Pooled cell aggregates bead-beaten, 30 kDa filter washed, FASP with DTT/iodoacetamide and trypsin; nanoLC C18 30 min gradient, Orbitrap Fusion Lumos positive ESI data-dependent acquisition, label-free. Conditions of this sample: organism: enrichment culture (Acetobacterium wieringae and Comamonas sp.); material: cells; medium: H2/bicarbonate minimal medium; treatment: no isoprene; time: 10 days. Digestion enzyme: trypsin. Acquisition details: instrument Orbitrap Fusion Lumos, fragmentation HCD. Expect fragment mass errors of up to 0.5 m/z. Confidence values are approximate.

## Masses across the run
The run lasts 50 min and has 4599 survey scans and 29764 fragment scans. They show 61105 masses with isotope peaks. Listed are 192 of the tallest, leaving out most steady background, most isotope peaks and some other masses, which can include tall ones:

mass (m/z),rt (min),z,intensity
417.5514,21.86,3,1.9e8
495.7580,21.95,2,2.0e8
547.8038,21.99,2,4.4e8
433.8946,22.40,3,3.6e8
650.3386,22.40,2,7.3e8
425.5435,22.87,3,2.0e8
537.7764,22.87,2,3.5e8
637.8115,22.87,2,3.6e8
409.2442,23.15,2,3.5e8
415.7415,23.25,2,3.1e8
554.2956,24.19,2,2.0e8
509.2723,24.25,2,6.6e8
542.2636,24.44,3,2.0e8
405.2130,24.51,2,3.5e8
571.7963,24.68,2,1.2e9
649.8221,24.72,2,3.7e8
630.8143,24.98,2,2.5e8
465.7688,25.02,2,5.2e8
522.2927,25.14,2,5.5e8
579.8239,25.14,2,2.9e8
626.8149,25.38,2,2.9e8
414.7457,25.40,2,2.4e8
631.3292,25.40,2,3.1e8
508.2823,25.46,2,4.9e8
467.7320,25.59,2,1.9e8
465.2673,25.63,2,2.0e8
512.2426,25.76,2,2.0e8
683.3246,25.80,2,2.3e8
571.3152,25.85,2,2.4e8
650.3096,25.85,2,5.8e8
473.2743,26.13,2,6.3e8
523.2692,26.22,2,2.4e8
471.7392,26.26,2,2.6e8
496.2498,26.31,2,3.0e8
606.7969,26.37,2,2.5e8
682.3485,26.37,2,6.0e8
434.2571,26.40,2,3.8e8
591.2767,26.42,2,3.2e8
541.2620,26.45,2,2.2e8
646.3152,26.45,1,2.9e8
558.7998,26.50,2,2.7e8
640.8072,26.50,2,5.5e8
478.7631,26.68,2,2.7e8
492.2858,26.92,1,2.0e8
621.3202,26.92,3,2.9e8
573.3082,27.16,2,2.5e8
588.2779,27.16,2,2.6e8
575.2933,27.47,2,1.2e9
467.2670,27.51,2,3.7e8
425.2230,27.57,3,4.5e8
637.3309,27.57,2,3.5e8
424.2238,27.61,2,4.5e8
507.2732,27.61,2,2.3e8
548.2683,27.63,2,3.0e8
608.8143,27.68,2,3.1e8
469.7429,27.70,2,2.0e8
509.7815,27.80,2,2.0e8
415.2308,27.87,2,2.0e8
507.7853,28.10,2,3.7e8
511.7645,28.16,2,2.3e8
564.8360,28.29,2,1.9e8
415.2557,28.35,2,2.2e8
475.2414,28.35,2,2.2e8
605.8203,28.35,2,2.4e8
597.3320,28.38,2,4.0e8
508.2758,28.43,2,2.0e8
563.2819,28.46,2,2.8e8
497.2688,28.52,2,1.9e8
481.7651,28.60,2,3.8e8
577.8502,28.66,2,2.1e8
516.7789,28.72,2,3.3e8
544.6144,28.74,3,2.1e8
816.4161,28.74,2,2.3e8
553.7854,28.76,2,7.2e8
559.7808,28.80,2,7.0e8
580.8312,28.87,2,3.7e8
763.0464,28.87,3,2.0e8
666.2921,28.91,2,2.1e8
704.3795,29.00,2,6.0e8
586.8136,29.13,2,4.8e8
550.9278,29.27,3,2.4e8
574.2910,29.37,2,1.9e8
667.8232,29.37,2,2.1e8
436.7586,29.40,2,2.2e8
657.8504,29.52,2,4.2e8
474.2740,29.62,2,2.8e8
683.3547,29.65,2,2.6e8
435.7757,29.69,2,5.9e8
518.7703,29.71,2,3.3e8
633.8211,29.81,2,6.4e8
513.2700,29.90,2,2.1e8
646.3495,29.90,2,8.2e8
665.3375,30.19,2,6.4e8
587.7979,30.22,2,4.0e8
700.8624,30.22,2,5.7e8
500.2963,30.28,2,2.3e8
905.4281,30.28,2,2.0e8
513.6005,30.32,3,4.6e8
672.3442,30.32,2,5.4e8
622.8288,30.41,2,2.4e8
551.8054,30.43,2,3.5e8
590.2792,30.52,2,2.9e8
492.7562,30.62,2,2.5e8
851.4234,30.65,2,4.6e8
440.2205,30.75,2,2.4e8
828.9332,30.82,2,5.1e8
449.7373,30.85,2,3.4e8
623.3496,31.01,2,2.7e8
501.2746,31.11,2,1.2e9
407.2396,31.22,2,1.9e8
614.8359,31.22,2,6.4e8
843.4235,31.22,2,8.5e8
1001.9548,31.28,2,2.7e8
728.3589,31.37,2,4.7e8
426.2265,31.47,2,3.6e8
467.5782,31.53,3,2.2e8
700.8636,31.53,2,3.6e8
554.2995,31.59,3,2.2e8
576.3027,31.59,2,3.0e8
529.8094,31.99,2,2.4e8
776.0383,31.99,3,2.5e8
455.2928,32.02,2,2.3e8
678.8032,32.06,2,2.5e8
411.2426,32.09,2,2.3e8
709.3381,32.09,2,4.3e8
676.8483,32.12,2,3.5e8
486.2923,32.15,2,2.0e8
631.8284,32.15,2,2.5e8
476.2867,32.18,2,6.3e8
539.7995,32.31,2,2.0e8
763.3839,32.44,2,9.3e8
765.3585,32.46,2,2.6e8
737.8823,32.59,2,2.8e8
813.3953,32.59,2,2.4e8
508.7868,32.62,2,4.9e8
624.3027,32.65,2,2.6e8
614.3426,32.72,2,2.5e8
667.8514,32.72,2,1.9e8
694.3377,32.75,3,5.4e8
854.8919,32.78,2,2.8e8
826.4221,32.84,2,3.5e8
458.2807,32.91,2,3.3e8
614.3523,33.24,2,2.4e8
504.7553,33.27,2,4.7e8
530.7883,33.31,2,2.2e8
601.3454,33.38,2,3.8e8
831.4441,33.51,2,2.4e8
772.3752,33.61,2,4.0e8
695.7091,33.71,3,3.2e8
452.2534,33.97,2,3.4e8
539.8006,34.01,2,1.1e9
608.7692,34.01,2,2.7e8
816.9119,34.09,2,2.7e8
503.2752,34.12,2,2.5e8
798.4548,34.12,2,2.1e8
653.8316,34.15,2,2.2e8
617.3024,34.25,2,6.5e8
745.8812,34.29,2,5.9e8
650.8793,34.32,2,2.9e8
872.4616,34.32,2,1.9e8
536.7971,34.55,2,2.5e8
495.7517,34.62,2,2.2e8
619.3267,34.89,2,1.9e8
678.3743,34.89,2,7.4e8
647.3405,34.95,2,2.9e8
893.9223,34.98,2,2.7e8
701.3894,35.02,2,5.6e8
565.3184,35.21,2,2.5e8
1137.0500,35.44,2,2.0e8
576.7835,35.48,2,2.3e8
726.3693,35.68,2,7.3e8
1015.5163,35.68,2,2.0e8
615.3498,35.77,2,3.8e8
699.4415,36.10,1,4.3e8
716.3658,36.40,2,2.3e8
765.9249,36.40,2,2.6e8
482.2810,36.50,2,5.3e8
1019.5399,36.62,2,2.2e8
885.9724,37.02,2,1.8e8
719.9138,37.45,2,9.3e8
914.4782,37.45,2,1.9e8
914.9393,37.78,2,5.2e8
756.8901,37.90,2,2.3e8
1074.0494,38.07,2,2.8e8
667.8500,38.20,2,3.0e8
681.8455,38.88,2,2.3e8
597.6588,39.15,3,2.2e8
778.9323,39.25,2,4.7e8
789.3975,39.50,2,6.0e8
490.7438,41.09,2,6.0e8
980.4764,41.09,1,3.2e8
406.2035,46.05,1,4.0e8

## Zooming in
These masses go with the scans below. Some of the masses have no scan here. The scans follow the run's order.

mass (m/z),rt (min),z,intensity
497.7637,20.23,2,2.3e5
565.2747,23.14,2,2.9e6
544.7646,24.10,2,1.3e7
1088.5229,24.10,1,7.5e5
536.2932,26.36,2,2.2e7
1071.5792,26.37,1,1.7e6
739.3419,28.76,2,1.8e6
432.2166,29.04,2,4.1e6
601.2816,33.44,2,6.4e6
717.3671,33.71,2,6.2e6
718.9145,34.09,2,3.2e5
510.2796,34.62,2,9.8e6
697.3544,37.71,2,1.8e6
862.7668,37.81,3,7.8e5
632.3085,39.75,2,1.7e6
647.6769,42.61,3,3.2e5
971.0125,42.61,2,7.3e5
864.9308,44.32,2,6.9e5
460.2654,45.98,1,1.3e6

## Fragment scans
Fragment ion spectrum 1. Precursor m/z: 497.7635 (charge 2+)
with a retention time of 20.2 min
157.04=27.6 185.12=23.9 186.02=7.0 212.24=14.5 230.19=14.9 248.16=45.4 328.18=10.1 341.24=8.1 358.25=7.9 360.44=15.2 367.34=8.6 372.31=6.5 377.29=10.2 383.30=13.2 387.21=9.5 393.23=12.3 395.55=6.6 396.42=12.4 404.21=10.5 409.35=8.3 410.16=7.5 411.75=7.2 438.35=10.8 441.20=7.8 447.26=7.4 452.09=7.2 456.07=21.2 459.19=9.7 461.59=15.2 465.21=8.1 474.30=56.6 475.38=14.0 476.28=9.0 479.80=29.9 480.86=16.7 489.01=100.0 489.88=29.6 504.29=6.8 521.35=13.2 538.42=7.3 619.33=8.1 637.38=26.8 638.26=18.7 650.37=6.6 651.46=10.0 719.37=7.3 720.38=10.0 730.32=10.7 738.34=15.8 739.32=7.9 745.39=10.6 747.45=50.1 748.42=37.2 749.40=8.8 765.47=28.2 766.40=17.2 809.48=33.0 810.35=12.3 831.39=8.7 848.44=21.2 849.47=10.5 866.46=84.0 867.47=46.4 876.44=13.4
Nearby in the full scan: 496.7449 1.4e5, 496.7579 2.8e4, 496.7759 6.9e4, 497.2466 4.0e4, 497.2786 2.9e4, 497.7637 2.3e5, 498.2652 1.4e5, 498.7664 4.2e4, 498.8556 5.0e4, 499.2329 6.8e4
Annotation:
212.24	b2-H2O
230.19	b2
248.16	y2
341.24	b3-NH3
358.25	b3
377.29	y3
383.30	y6 2+
474.30	y4
475.38	y4 M+1
489.01	prec-H2O 2+
504.29	b4-NH3
521.35	b4
619.33	y5-H2O
637.38	y5
719.37	a6
747.45	b6
765.47	y6
766.40	y6 M+1
831.39	b7-NH3
848.44	b7
866.46	y7
867.47	y7 M+1
Leading candidate: KTQYPETK
Confidence: high

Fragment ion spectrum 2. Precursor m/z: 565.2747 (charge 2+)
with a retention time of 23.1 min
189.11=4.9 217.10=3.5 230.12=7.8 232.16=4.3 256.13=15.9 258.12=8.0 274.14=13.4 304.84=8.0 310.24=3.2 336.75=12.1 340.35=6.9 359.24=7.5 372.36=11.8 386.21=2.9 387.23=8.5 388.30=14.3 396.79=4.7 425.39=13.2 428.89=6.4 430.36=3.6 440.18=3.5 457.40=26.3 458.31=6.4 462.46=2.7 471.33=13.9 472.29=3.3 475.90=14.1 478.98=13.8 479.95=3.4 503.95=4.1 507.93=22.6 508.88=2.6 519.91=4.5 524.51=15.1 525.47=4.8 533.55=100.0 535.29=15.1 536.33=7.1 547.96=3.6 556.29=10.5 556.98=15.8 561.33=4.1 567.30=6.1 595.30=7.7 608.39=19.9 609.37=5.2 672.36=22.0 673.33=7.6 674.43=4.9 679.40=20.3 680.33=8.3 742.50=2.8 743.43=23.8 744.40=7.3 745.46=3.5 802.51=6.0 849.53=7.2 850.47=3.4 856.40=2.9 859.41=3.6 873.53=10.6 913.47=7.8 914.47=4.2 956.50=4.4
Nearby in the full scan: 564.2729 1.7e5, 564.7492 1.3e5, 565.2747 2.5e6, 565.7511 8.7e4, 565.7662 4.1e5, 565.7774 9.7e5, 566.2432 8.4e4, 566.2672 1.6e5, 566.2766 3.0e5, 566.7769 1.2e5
Annotation:
189.11	a2
217.10	b2
232.16	y2
256.13	b3-H2O
274.14	b3
336.75	y6 2+
359.24	a4
372.36	y7 2+
387.23	b4
388.30	y4
440.18	b5-H2O
457.40	y9 2+
458.31	b5
507.93	y10 2+
535.29	y5
536.33	y5 M+1
556.29	prec-H2O 2+
567.30	a6
595.30	b6
672.36	y6
673.33	y6 M+1
742.50	b7
743.43	y7
744.40	y7 M+1
856.40	y8
913.47	y9
914.47	y9 M+1
Leading candidate: DTGLAHM[+15.9949]GVGR
Confidence: high

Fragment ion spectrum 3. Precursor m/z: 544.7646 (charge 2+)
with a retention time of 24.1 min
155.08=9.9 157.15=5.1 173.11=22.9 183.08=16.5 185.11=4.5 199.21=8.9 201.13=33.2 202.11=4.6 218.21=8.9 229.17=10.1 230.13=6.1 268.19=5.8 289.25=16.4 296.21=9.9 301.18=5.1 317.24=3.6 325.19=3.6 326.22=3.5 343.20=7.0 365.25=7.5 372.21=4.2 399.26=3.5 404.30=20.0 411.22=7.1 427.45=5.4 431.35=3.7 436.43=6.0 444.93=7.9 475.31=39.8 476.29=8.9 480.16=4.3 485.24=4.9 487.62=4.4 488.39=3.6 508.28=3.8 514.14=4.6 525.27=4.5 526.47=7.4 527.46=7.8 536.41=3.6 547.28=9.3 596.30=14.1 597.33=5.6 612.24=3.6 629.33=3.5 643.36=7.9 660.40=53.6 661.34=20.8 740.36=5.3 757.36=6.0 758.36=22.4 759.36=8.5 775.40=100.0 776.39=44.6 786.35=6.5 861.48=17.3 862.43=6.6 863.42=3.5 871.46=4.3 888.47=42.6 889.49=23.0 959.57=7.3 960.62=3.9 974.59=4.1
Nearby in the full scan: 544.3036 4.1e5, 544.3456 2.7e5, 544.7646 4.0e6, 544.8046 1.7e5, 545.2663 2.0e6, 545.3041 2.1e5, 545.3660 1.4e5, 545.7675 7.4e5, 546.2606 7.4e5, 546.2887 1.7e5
Annotation:
173.11	a2
183.08	b2-H2O
201.13	b2
218.21	y2
229.17	y5-H2O 2+
289.25	y3
296.21	b3-H2O
404.30	y4
411.22	b4-H2O
444.93	y9 2+
475.31	y5
476.29	y5 M+1
525.27	b5-H2O
596.30	b6-H2O
643.36	y7-NH3
660.40	y7
661.34	y7 M+1
757.36	y8-H2O
758.36	y8-NH3
759.36	y8-NH3 M+1
775.40	y8
776.39	y8 M+1
888.47	y9
889.49	y9 M+1
959.57	y10
960.62	y10 M+1
Leading candidate: EALDNAADAAK
Confidence: high

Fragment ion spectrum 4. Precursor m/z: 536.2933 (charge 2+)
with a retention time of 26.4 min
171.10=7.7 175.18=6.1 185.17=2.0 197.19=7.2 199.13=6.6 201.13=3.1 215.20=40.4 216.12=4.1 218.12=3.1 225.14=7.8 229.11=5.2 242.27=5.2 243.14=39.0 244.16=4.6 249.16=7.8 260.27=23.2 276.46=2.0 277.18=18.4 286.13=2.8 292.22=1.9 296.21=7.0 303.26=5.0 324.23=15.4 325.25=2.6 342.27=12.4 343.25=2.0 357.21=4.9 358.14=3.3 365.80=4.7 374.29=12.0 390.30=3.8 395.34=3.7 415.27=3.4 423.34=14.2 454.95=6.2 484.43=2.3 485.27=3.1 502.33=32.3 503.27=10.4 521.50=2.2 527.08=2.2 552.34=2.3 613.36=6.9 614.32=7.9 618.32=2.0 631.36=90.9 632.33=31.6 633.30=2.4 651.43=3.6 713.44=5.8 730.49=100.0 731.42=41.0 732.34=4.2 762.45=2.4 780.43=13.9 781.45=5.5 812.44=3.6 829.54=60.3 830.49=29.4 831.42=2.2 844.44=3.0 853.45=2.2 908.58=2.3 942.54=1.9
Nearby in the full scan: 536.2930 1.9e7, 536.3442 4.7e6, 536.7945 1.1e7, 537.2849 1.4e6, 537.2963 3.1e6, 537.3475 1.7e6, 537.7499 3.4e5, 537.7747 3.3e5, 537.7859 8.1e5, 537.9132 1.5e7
Annotation:
175.18	y1
215.20	a2
225.14	b2-H2O
243.14	b2
303.26	y2
324.23	b3-H2O
342.27	b3
365.80	y6 2+
374.29	y3
415.27	y7 2+
423.34	b4-H2O
485.27	y4-NH3
502.33	y4
503.27	y4 M+1
552.34	b5-H2O
613.36	y5-H2O
614.32	y5-NH3
631.36	y5
632.33	y5 M+1
713.44	y6-NH3
730.49	y6
731.42	y6 M+1
812.44	y7-NH3
829.54	y7
830.49	y7 M+1
Leading candidate: ELVVEQAQR
Confidence: high

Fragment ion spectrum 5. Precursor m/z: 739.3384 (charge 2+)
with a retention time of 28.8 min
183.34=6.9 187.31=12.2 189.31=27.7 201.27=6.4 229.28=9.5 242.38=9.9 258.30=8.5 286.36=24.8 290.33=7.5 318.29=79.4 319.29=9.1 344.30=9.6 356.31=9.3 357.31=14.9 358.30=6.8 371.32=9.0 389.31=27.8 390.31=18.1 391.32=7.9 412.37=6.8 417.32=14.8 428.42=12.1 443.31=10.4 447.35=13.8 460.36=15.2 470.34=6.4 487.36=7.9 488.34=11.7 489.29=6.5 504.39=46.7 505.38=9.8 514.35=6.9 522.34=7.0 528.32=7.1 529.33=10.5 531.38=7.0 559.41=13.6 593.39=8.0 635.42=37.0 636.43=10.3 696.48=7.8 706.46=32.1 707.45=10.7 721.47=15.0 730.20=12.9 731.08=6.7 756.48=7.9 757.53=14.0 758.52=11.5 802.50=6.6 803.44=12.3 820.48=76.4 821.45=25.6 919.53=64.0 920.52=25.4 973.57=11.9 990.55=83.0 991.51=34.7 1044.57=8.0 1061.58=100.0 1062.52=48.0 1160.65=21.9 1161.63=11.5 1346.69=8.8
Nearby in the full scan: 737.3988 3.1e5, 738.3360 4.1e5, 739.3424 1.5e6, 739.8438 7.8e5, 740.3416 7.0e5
Annotation:
189.31	b2
258.30	y2-H2O
290.33	a3
318.29	b3
389.31	a4
390.31	y3
417.32	b4
447.35	y4
460.36	a5 or y9 2+
470.34	b5-H2O
487.36	y5-NH3
488.34	b5
504.39	y5
505.38	y5 M+1
522.34	y11-H2O 2+
559.41	b6
635.42	y6
636.43	y6 M+1
706.46	y7
707.45	y7 M+1
802.50	y8-H2O
803.44	y8-NH3
820.48	y8
821.45	y8 M+1
919.53	y9
920.52	y9 M+1
973.57	y10-NH3
990.55	y10
991.51	y10 M+1
1044.57	y11-NH3
1061.58	y11
1062.52	y11 M+1
1160.65	y12
1161.63	y12 M+1
1346.69	y14
Leading candidate: MGEVAAVNAMGGNEK
Confidence: fairly high

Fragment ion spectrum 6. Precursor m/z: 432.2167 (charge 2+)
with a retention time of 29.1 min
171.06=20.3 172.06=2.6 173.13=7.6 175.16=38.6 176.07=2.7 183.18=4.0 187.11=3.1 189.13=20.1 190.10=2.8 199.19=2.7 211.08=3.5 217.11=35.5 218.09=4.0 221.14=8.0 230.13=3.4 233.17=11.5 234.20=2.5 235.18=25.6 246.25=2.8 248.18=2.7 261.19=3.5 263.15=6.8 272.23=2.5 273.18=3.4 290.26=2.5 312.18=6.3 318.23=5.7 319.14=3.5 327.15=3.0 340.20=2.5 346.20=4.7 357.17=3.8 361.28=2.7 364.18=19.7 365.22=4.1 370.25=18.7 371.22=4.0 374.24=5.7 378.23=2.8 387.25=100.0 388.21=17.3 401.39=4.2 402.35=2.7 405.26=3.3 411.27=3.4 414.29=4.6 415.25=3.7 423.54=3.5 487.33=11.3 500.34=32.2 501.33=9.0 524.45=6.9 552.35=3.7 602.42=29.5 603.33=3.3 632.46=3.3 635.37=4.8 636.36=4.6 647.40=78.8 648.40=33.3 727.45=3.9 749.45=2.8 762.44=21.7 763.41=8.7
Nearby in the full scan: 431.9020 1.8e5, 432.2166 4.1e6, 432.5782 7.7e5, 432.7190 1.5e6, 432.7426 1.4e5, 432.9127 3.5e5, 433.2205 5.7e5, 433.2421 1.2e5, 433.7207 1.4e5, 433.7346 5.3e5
Annotation:
175.16	y1
189.13	a2
199.19	b2-H2O
217.11	b2
273.18	y2-NH3
290.26	y2
346.20	b3-H2O
364.18	b3
365.22	b3 M+1
370.25	y3-NH3
371.22	y3-NH3 M+1
387.25	y3
388.21	y3 M+1
500.34	y4
501.33	y4 M+1
647.40	y5
648.40	y5 M+1
762.44	y6
763.41	y6 M+1
Leading candidate: TDFIPDR
Confidence: fairly high

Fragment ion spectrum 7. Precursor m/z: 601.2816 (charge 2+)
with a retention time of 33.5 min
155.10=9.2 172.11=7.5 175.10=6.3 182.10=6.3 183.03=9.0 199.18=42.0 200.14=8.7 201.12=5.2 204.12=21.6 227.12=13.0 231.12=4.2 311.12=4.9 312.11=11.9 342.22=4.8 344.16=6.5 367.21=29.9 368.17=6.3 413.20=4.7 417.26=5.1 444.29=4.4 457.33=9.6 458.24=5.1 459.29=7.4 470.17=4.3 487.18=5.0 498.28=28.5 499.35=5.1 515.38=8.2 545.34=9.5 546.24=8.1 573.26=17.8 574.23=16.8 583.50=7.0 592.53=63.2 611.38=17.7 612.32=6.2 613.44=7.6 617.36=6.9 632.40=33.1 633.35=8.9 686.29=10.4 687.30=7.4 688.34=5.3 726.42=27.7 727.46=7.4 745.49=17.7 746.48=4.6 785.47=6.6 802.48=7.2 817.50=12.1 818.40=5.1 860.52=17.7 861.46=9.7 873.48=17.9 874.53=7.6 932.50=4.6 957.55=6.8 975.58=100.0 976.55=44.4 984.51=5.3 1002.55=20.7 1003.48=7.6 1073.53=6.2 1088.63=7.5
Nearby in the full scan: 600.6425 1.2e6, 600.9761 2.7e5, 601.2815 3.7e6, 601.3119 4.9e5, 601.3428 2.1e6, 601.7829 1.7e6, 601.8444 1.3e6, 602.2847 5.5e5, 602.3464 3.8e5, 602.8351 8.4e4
Annotation:
172.11	a2
182.10	b2-H2O
183.03	b2-NH3
200.14	b2
204.12	y2
311.12	b3-H2O
312.11	b3-NH3
367.21	y3
368.17	y3 M+1
459.29	b4-NH3
498.28	y4
499.35	y4 M+1
573.26	b5-H2O
592.53	prec-H2O 2+
611.38	y5
612.32	y5 M+1
686.29	b6-H2O
726.42	y6
727.46	y6 M+1
817.50	b7-H2O
873.48	y7
874.53	y7 M+1
984.51	y8-H2O
1002.55	y8
1003.48	y8 M+1
1073.53	y9
Leading candidate: QAEFDIMYGK
Confidence: high

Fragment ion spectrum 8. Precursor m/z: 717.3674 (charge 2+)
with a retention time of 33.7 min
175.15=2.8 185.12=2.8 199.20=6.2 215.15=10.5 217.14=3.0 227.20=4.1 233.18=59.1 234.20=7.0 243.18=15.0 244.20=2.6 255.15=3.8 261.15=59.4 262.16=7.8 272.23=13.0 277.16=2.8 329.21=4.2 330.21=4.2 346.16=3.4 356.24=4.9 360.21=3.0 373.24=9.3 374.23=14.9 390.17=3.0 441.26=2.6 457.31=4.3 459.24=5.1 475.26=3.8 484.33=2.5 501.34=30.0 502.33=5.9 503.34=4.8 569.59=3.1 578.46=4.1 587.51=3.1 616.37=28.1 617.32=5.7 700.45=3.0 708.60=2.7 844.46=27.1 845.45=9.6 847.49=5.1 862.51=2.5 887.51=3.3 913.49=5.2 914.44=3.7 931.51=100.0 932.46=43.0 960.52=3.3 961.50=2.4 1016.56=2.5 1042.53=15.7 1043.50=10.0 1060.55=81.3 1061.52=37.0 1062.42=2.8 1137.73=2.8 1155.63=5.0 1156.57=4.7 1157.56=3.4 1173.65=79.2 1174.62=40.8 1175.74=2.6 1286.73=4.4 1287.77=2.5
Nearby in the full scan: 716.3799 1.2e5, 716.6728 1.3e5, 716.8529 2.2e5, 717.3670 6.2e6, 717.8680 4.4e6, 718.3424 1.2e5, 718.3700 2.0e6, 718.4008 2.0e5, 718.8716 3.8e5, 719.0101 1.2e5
Annotation:
175.15	y1
233.18	a2
243.18	b2-H2O
255.15	y2-NH3
261.15	b2
272.23	y2
373.24	y3
374.23	b3
475.26	a4
484.33	y4-NH3
501.34	y4
502.33	y4 M+1
503.34	b4
587.51	y10 2+
616.37	y5
617.32	y5 M+1
708.60	prec-H2O 2+
844.46	y7
845.45	y7 M+1
913.49	y8-H2O
931.51	y8
932.46	y8 M+1
1042.53	y9-H2O
1043.50	y9-H2O M+1
1060.55	y9
1155.63	y10-H2O
1173.65	y10
1174.62	y10 M+1
1286.73	y11
1287.77	y11 M+1
Leading candidate: FLLESEVDQTPR
Confidence: high

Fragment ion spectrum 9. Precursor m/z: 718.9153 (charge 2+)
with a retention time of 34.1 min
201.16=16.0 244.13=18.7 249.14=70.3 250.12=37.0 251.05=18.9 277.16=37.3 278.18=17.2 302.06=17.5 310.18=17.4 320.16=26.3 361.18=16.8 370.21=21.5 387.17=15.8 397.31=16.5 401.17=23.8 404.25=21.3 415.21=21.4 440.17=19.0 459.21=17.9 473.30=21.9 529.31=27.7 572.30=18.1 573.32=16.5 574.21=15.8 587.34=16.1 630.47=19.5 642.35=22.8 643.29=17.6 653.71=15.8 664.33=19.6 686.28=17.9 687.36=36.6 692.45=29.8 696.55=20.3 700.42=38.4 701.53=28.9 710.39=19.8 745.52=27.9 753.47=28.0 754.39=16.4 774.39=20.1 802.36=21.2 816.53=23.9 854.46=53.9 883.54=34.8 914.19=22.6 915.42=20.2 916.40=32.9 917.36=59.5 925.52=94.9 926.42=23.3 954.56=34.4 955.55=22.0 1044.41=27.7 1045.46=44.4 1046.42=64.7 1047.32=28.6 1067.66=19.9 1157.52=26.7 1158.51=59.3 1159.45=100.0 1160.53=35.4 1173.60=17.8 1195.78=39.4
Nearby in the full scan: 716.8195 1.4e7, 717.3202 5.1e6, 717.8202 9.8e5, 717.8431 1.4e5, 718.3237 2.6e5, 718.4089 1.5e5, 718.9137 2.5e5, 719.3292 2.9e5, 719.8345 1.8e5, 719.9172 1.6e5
Annotation:
370.21	b3
401.17	y3
529.31	y4
642.35	y5
664.33	b6-H2O
883.54	y7
954.56	y8
955.55	y8 M+1
1067.66	y9
1195.78	y10
Leading candidate: LQQLAQIIQPER
Confidence: fairly high

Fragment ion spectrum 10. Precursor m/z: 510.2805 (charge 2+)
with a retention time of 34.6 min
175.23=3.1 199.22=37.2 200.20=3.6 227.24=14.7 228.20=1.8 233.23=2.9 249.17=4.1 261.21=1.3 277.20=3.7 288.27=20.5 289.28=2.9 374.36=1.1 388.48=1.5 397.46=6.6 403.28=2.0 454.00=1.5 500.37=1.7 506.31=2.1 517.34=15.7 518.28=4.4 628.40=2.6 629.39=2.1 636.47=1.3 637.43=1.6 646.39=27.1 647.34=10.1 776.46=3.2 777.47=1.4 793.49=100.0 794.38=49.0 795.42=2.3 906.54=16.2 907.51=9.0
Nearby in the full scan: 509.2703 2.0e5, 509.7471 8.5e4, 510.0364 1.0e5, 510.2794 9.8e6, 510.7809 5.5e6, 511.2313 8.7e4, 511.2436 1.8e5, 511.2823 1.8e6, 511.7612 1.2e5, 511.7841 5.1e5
Annotation:
175.23	y1
199.22	a2
227.24	b2
288.27	y2
397.46	y6 2+
403.28	y3
517.34	y4
518.28	y4 M+1
628.40	y5-H2O
646.39	y5
647.34	y5 M+1
776.46	y6-NH3
777.47	y6-NH3 M+1
793.49	y6
794.38	y6 M+1
906.54	y7
907.51	y7 M+1
Leading candidate: LLFENDLR
Confidence: high

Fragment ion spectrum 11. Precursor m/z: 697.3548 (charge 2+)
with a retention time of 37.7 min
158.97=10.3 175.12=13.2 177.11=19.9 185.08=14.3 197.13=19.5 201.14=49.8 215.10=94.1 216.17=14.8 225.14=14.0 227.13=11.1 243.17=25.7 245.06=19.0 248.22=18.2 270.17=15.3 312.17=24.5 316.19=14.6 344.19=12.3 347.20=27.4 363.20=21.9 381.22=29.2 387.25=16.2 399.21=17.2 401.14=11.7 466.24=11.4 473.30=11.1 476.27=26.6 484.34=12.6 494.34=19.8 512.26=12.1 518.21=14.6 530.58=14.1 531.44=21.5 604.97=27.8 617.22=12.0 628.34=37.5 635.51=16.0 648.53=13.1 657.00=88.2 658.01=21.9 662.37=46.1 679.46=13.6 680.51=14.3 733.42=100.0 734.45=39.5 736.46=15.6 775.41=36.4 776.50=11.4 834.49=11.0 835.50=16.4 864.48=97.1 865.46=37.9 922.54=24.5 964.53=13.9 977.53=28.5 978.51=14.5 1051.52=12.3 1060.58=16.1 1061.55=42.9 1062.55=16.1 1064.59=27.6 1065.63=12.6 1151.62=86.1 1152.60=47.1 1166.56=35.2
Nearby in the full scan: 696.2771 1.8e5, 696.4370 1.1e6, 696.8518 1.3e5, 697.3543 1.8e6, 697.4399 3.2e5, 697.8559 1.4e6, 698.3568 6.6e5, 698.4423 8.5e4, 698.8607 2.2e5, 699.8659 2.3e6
Annotation:
158.97	immonium W
215.10	a2
225.14	b2-H2O
243.17	b2
248.22	y2
312.17	b3-H2O
347.20	y3
399.21	b4-H2O
476.27	y4
512.26	b5-H2O
662.37	y5
733.42	y6
734.45	y6 M+1
864.48	y7
865.46	y7 M+1
977.53	y8
978.51	y8 M+1
1064.59	y9
1065.63	y9 M+1
1151.62	y10
1152.60	y10 M+1
Leading candidate: ELSSLMAWEVTK
Confidence: high

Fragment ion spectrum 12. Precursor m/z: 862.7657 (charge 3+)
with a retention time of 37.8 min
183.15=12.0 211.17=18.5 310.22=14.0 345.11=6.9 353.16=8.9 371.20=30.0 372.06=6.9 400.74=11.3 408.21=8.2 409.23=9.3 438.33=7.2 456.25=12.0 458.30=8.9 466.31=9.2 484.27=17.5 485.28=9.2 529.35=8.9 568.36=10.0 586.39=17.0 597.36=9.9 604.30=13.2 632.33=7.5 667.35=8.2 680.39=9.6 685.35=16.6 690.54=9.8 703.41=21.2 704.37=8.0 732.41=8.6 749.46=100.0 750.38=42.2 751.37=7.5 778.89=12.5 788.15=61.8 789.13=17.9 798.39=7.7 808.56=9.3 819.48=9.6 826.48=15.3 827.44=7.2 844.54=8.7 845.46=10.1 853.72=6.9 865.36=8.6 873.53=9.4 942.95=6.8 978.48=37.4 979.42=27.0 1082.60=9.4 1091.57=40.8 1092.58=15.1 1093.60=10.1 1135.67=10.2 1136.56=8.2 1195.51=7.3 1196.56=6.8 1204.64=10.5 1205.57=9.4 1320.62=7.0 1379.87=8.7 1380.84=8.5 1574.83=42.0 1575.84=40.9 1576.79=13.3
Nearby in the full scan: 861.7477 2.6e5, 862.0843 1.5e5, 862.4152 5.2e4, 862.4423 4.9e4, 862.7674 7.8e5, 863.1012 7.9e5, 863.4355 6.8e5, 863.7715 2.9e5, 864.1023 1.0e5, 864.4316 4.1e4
Annotation:
400.74	b9 2+
409.23	y3
458.30	b5-H2O
529.35	b6-H2O
586.39	b7-H2O
604.30	b7
685.35	b8-H2O
703.41	b8
704.37	b8 M+1
732.41	y6-NH3
749.46	y6
750.38	y6 M+1
778.89	y14-H2O 2+
788.15	y14 2+
942.95	y17 2+
978.48	y8
979.42	y8 M+1
1082.60	y21-H2O 2+
1091.57	y9
1092.58	y9 M+1
1204.64	y10
1205.57	y10 M+1
1574.83	y14
1575.84	y14 M+1
Leading candidate: TTMAAAGVPIVPGTDIINDPNEAYR
Confidence: fairly high

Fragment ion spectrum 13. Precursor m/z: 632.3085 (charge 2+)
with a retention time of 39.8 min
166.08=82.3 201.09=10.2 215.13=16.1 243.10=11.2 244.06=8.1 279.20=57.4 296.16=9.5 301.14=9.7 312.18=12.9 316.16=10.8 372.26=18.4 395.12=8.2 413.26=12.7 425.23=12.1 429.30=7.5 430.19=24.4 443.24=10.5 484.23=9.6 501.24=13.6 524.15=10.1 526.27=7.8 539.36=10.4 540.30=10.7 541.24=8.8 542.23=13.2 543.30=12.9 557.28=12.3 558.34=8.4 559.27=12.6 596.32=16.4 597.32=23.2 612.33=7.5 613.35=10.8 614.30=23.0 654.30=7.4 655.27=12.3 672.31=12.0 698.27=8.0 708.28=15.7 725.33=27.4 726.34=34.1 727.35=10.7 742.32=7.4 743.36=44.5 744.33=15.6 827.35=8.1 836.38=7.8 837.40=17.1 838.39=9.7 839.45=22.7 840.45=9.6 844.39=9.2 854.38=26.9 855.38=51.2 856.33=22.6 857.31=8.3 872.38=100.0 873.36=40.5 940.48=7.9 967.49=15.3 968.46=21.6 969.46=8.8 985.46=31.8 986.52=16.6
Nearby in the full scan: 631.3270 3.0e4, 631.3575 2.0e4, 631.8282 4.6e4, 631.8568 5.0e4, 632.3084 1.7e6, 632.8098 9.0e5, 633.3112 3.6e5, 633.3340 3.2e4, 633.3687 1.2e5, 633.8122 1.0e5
Annotation:
166.08	y1
215.13	a2
243.10	b2
279.20	y2
296.16	b3-H2O
425.23	b4-H2O
443.24	b4
539.36	b5-H2O
540.30	b5-NH3
557.28	b5
596.32	b6-H2O
597.32	b6-NH3
614.30	b6
725.33	b7-H2O
726.34	b7-NH3
727.35	b7-NH3 M+1
743.36	b7
744.33	b7 M+1
844.39	a8
854.38	b8-H2O
855.38	b8-NH3
856.33	b8-NH3 M+1
872.38	b8
873.36	b8 M+1
967.49	b9-H2O
968.46	b9-NH3
969.46	b9-NH3 M+1
985.46	b9
986.52	b9 M+1
Leading candidate: ELAENGEEILF
Confidence: high

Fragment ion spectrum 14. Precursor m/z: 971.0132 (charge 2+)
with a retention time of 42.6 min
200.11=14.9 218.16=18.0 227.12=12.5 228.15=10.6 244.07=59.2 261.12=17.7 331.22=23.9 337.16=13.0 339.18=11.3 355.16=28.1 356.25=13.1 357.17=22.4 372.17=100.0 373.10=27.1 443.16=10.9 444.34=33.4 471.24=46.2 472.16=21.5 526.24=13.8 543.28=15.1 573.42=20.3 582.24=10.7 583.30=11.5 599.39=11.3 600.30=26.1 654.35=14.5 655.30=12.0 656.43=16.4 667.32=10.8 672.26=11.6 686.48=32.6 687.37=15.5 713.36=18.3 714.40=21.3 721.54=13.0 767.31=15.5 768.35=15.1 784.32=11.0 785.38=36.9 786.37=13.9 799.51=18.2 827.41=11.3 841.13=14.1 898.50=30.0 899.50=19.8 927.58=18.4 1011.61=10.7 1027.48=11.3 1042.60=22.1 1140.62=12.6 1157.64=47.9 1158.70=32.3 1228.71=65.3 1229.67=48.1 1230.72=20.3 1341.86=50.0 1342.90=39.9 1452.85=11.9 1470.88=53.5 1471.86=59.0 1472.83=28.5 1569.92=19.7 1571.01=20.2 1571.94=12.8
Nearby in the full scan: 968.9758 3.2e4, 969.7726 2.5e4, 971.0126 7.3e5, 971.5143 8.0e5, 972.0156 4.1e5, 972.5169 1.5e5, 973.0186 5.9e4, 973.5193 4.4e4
Annotation:
200.11	y2-H2O
218.16	y2
227.12	b2-NH3
244.07	b2
331.22	y3
355.16	b3-NH3
372.17	b3
373.10	b3 M+1
443.16	a4
444.34	y4
471.24	b4
573.42	y5
582.24	b5-H2O
583.30	b5-NH3
600.30	b5
686.48	y6
687.37	y6 M+1
713.36	b6
767.31	b7-NH3
784.32	b7
785.38	y14 2+
799.51	y7
927.58	y8
1042.60	y9
1140.62	y10-NH3
1157.64	y10
1158.70	y10 M+1
1228.71	y11
1229.67	y11 M+1
1341.86	y12
1342.90	y12 M+1
1452.85	y13-H2O
1470.88	y13
1471.86	y13 M+1
1569.92	y14
1571.01	y14 M+1
Leading candidate: DQQVELADDQILEIIAK
Confidence: high

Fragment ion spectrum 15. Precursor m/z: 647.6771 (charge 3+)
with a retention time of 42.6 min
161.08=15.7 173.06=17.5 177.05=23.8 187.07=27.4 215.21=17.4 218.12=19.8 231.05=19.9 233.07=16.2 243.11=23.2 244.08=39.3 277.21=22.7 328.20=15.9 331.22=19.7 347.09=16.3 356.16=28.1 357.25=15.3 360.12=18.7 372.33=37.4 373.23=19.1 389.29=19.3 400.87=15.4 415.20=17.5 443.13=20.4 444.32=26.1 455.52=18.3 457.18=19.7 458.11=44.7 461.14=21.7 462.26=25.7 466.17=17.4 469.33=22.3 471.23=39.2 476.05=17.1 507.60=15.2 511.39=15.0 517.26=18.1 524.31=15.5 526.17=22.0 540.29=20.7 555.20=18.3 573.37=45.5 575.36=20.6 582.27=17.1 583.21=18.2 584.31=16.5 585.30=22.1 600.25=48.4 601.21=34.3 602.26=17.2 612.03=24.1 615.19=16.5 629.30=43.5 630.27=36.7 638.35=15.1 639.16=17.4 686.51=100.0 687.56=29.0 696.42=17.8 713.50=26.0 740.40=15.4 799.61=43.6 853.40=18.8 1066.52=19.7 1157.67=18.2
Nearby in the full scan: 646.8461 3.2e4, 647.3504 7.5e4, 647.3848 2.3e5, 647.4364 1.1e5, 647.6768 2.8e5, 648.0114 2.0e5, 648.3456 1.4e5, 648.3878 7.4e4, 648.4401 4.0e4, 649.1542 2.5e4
The same neutral mass as scan 14, at another charge and at about the same time. The peaks in common include that scan's b6, y2, y3, y4, y5, y6, y7 and y10.
Annotation:
218.12	y2
244.08	b2
331.22	y3
372.33	b3
444.32	y4
471.23	b4
573.37	y5
582.27	b5-H2O
583.21	b5-NH3
600.25	b5
615.19	y11 2+
686.51	y6
687.56	y6 M+1
713.50	b6
740.40	b13-H2O 2+
799.61	y7
853.40	b15-H2O 2+
1157.67	y10
Leading candidate: DQQVELADDQILEIIAK
Confidence: high

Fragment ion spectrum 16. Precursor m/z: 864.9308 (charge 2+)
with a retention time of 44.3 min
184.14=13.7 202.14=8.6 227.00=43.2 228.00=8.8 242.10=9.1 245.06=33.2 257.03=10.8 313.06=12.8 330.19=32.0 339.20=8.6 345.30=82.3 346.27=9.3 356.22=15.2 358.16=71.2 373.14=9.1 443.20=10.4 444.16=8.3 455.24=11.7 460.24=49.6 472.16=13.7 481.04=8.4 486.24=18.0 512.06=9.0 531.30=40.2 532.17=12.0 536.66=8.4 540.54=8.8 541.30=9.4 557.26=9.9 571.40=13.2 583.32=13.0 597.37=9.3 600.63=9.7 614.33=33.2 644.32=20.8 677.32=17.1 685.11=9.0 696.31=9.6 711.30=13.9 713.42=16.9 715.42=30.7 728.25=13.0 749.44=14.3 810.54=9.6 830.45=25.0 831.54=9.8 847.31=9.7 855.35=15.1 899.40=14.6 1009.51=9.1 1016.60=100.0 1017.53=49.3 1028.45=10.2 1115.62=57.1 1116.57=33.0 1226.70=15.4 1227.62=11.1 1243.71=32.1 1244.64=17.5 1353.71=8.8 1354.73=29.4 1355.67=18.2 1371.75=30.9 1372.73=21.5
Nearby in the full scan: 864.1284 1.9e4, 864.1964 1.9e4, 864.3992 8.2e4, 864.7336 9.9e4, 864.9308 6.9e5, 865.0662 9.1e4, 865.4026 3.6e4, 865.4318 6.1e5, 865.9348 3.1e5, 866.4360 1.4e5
Annotation:
245.06	b2
330.19	a3
345.30	y3
358.16	b3
443.20	y4-NH3
460.24	y4
486.24	b4
531.30	y5
532.17	y5 M+1
597.37	b5-NH3
614.33	b5
644.32	y6
696.31	b6-NH3
713.42	b6
715.42	y7
830.45	y8
831.54	y8 M+1
899.40	b7
1016.60	y9
1017.53	y9 M+1
1115.62	y10
1116.57	y10 M+1
1243.71	y11
1244.64	y11 M+1
1353.71	y12-H2O
1354.73	y12-NH3
1355.67	y12-NH3 M+1
1371.75	y12
1372.73	y12 M+1
Leading candidate: [+43.0058]-SNIQQVWDAIADPTK
Confidence: fairly high

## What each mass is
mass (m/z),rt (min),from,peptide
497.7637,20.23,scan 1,KTQYPETK
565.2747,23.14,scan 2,DTGLAHM[+15.9949]GVGR
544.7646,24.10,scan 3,EALDNAADAAK
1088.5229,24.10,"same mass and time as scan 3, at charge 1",EALDNAADAAK
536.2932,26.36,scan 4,ELVVEQAQR
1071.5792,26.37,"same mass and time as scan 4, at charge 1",ELVVEQAQR
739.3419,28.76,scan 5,MGEVAAVNAMGGNEK
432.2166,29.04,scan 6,TDFIPDR
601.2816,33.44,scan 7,QAEFDIMYGK
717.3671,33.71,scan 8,FLLESEVDQTPR
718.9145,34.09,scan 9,LQQLAQIIQPER
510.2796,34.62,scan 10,LLFENDLR
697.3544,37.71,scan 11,ELSSLMAWEVTK
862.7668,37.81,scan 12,TTMAAAGVPIVPGTDIINDPNEAYR
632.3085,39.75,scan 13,ELAENGEEILF
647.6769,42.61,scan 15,DQQVELADDQILEIIAK
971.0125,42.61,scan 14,DQQVELADDQILEIIAK
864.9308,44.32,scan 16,[+43.0058]-SNIQQVWDAIADPTK
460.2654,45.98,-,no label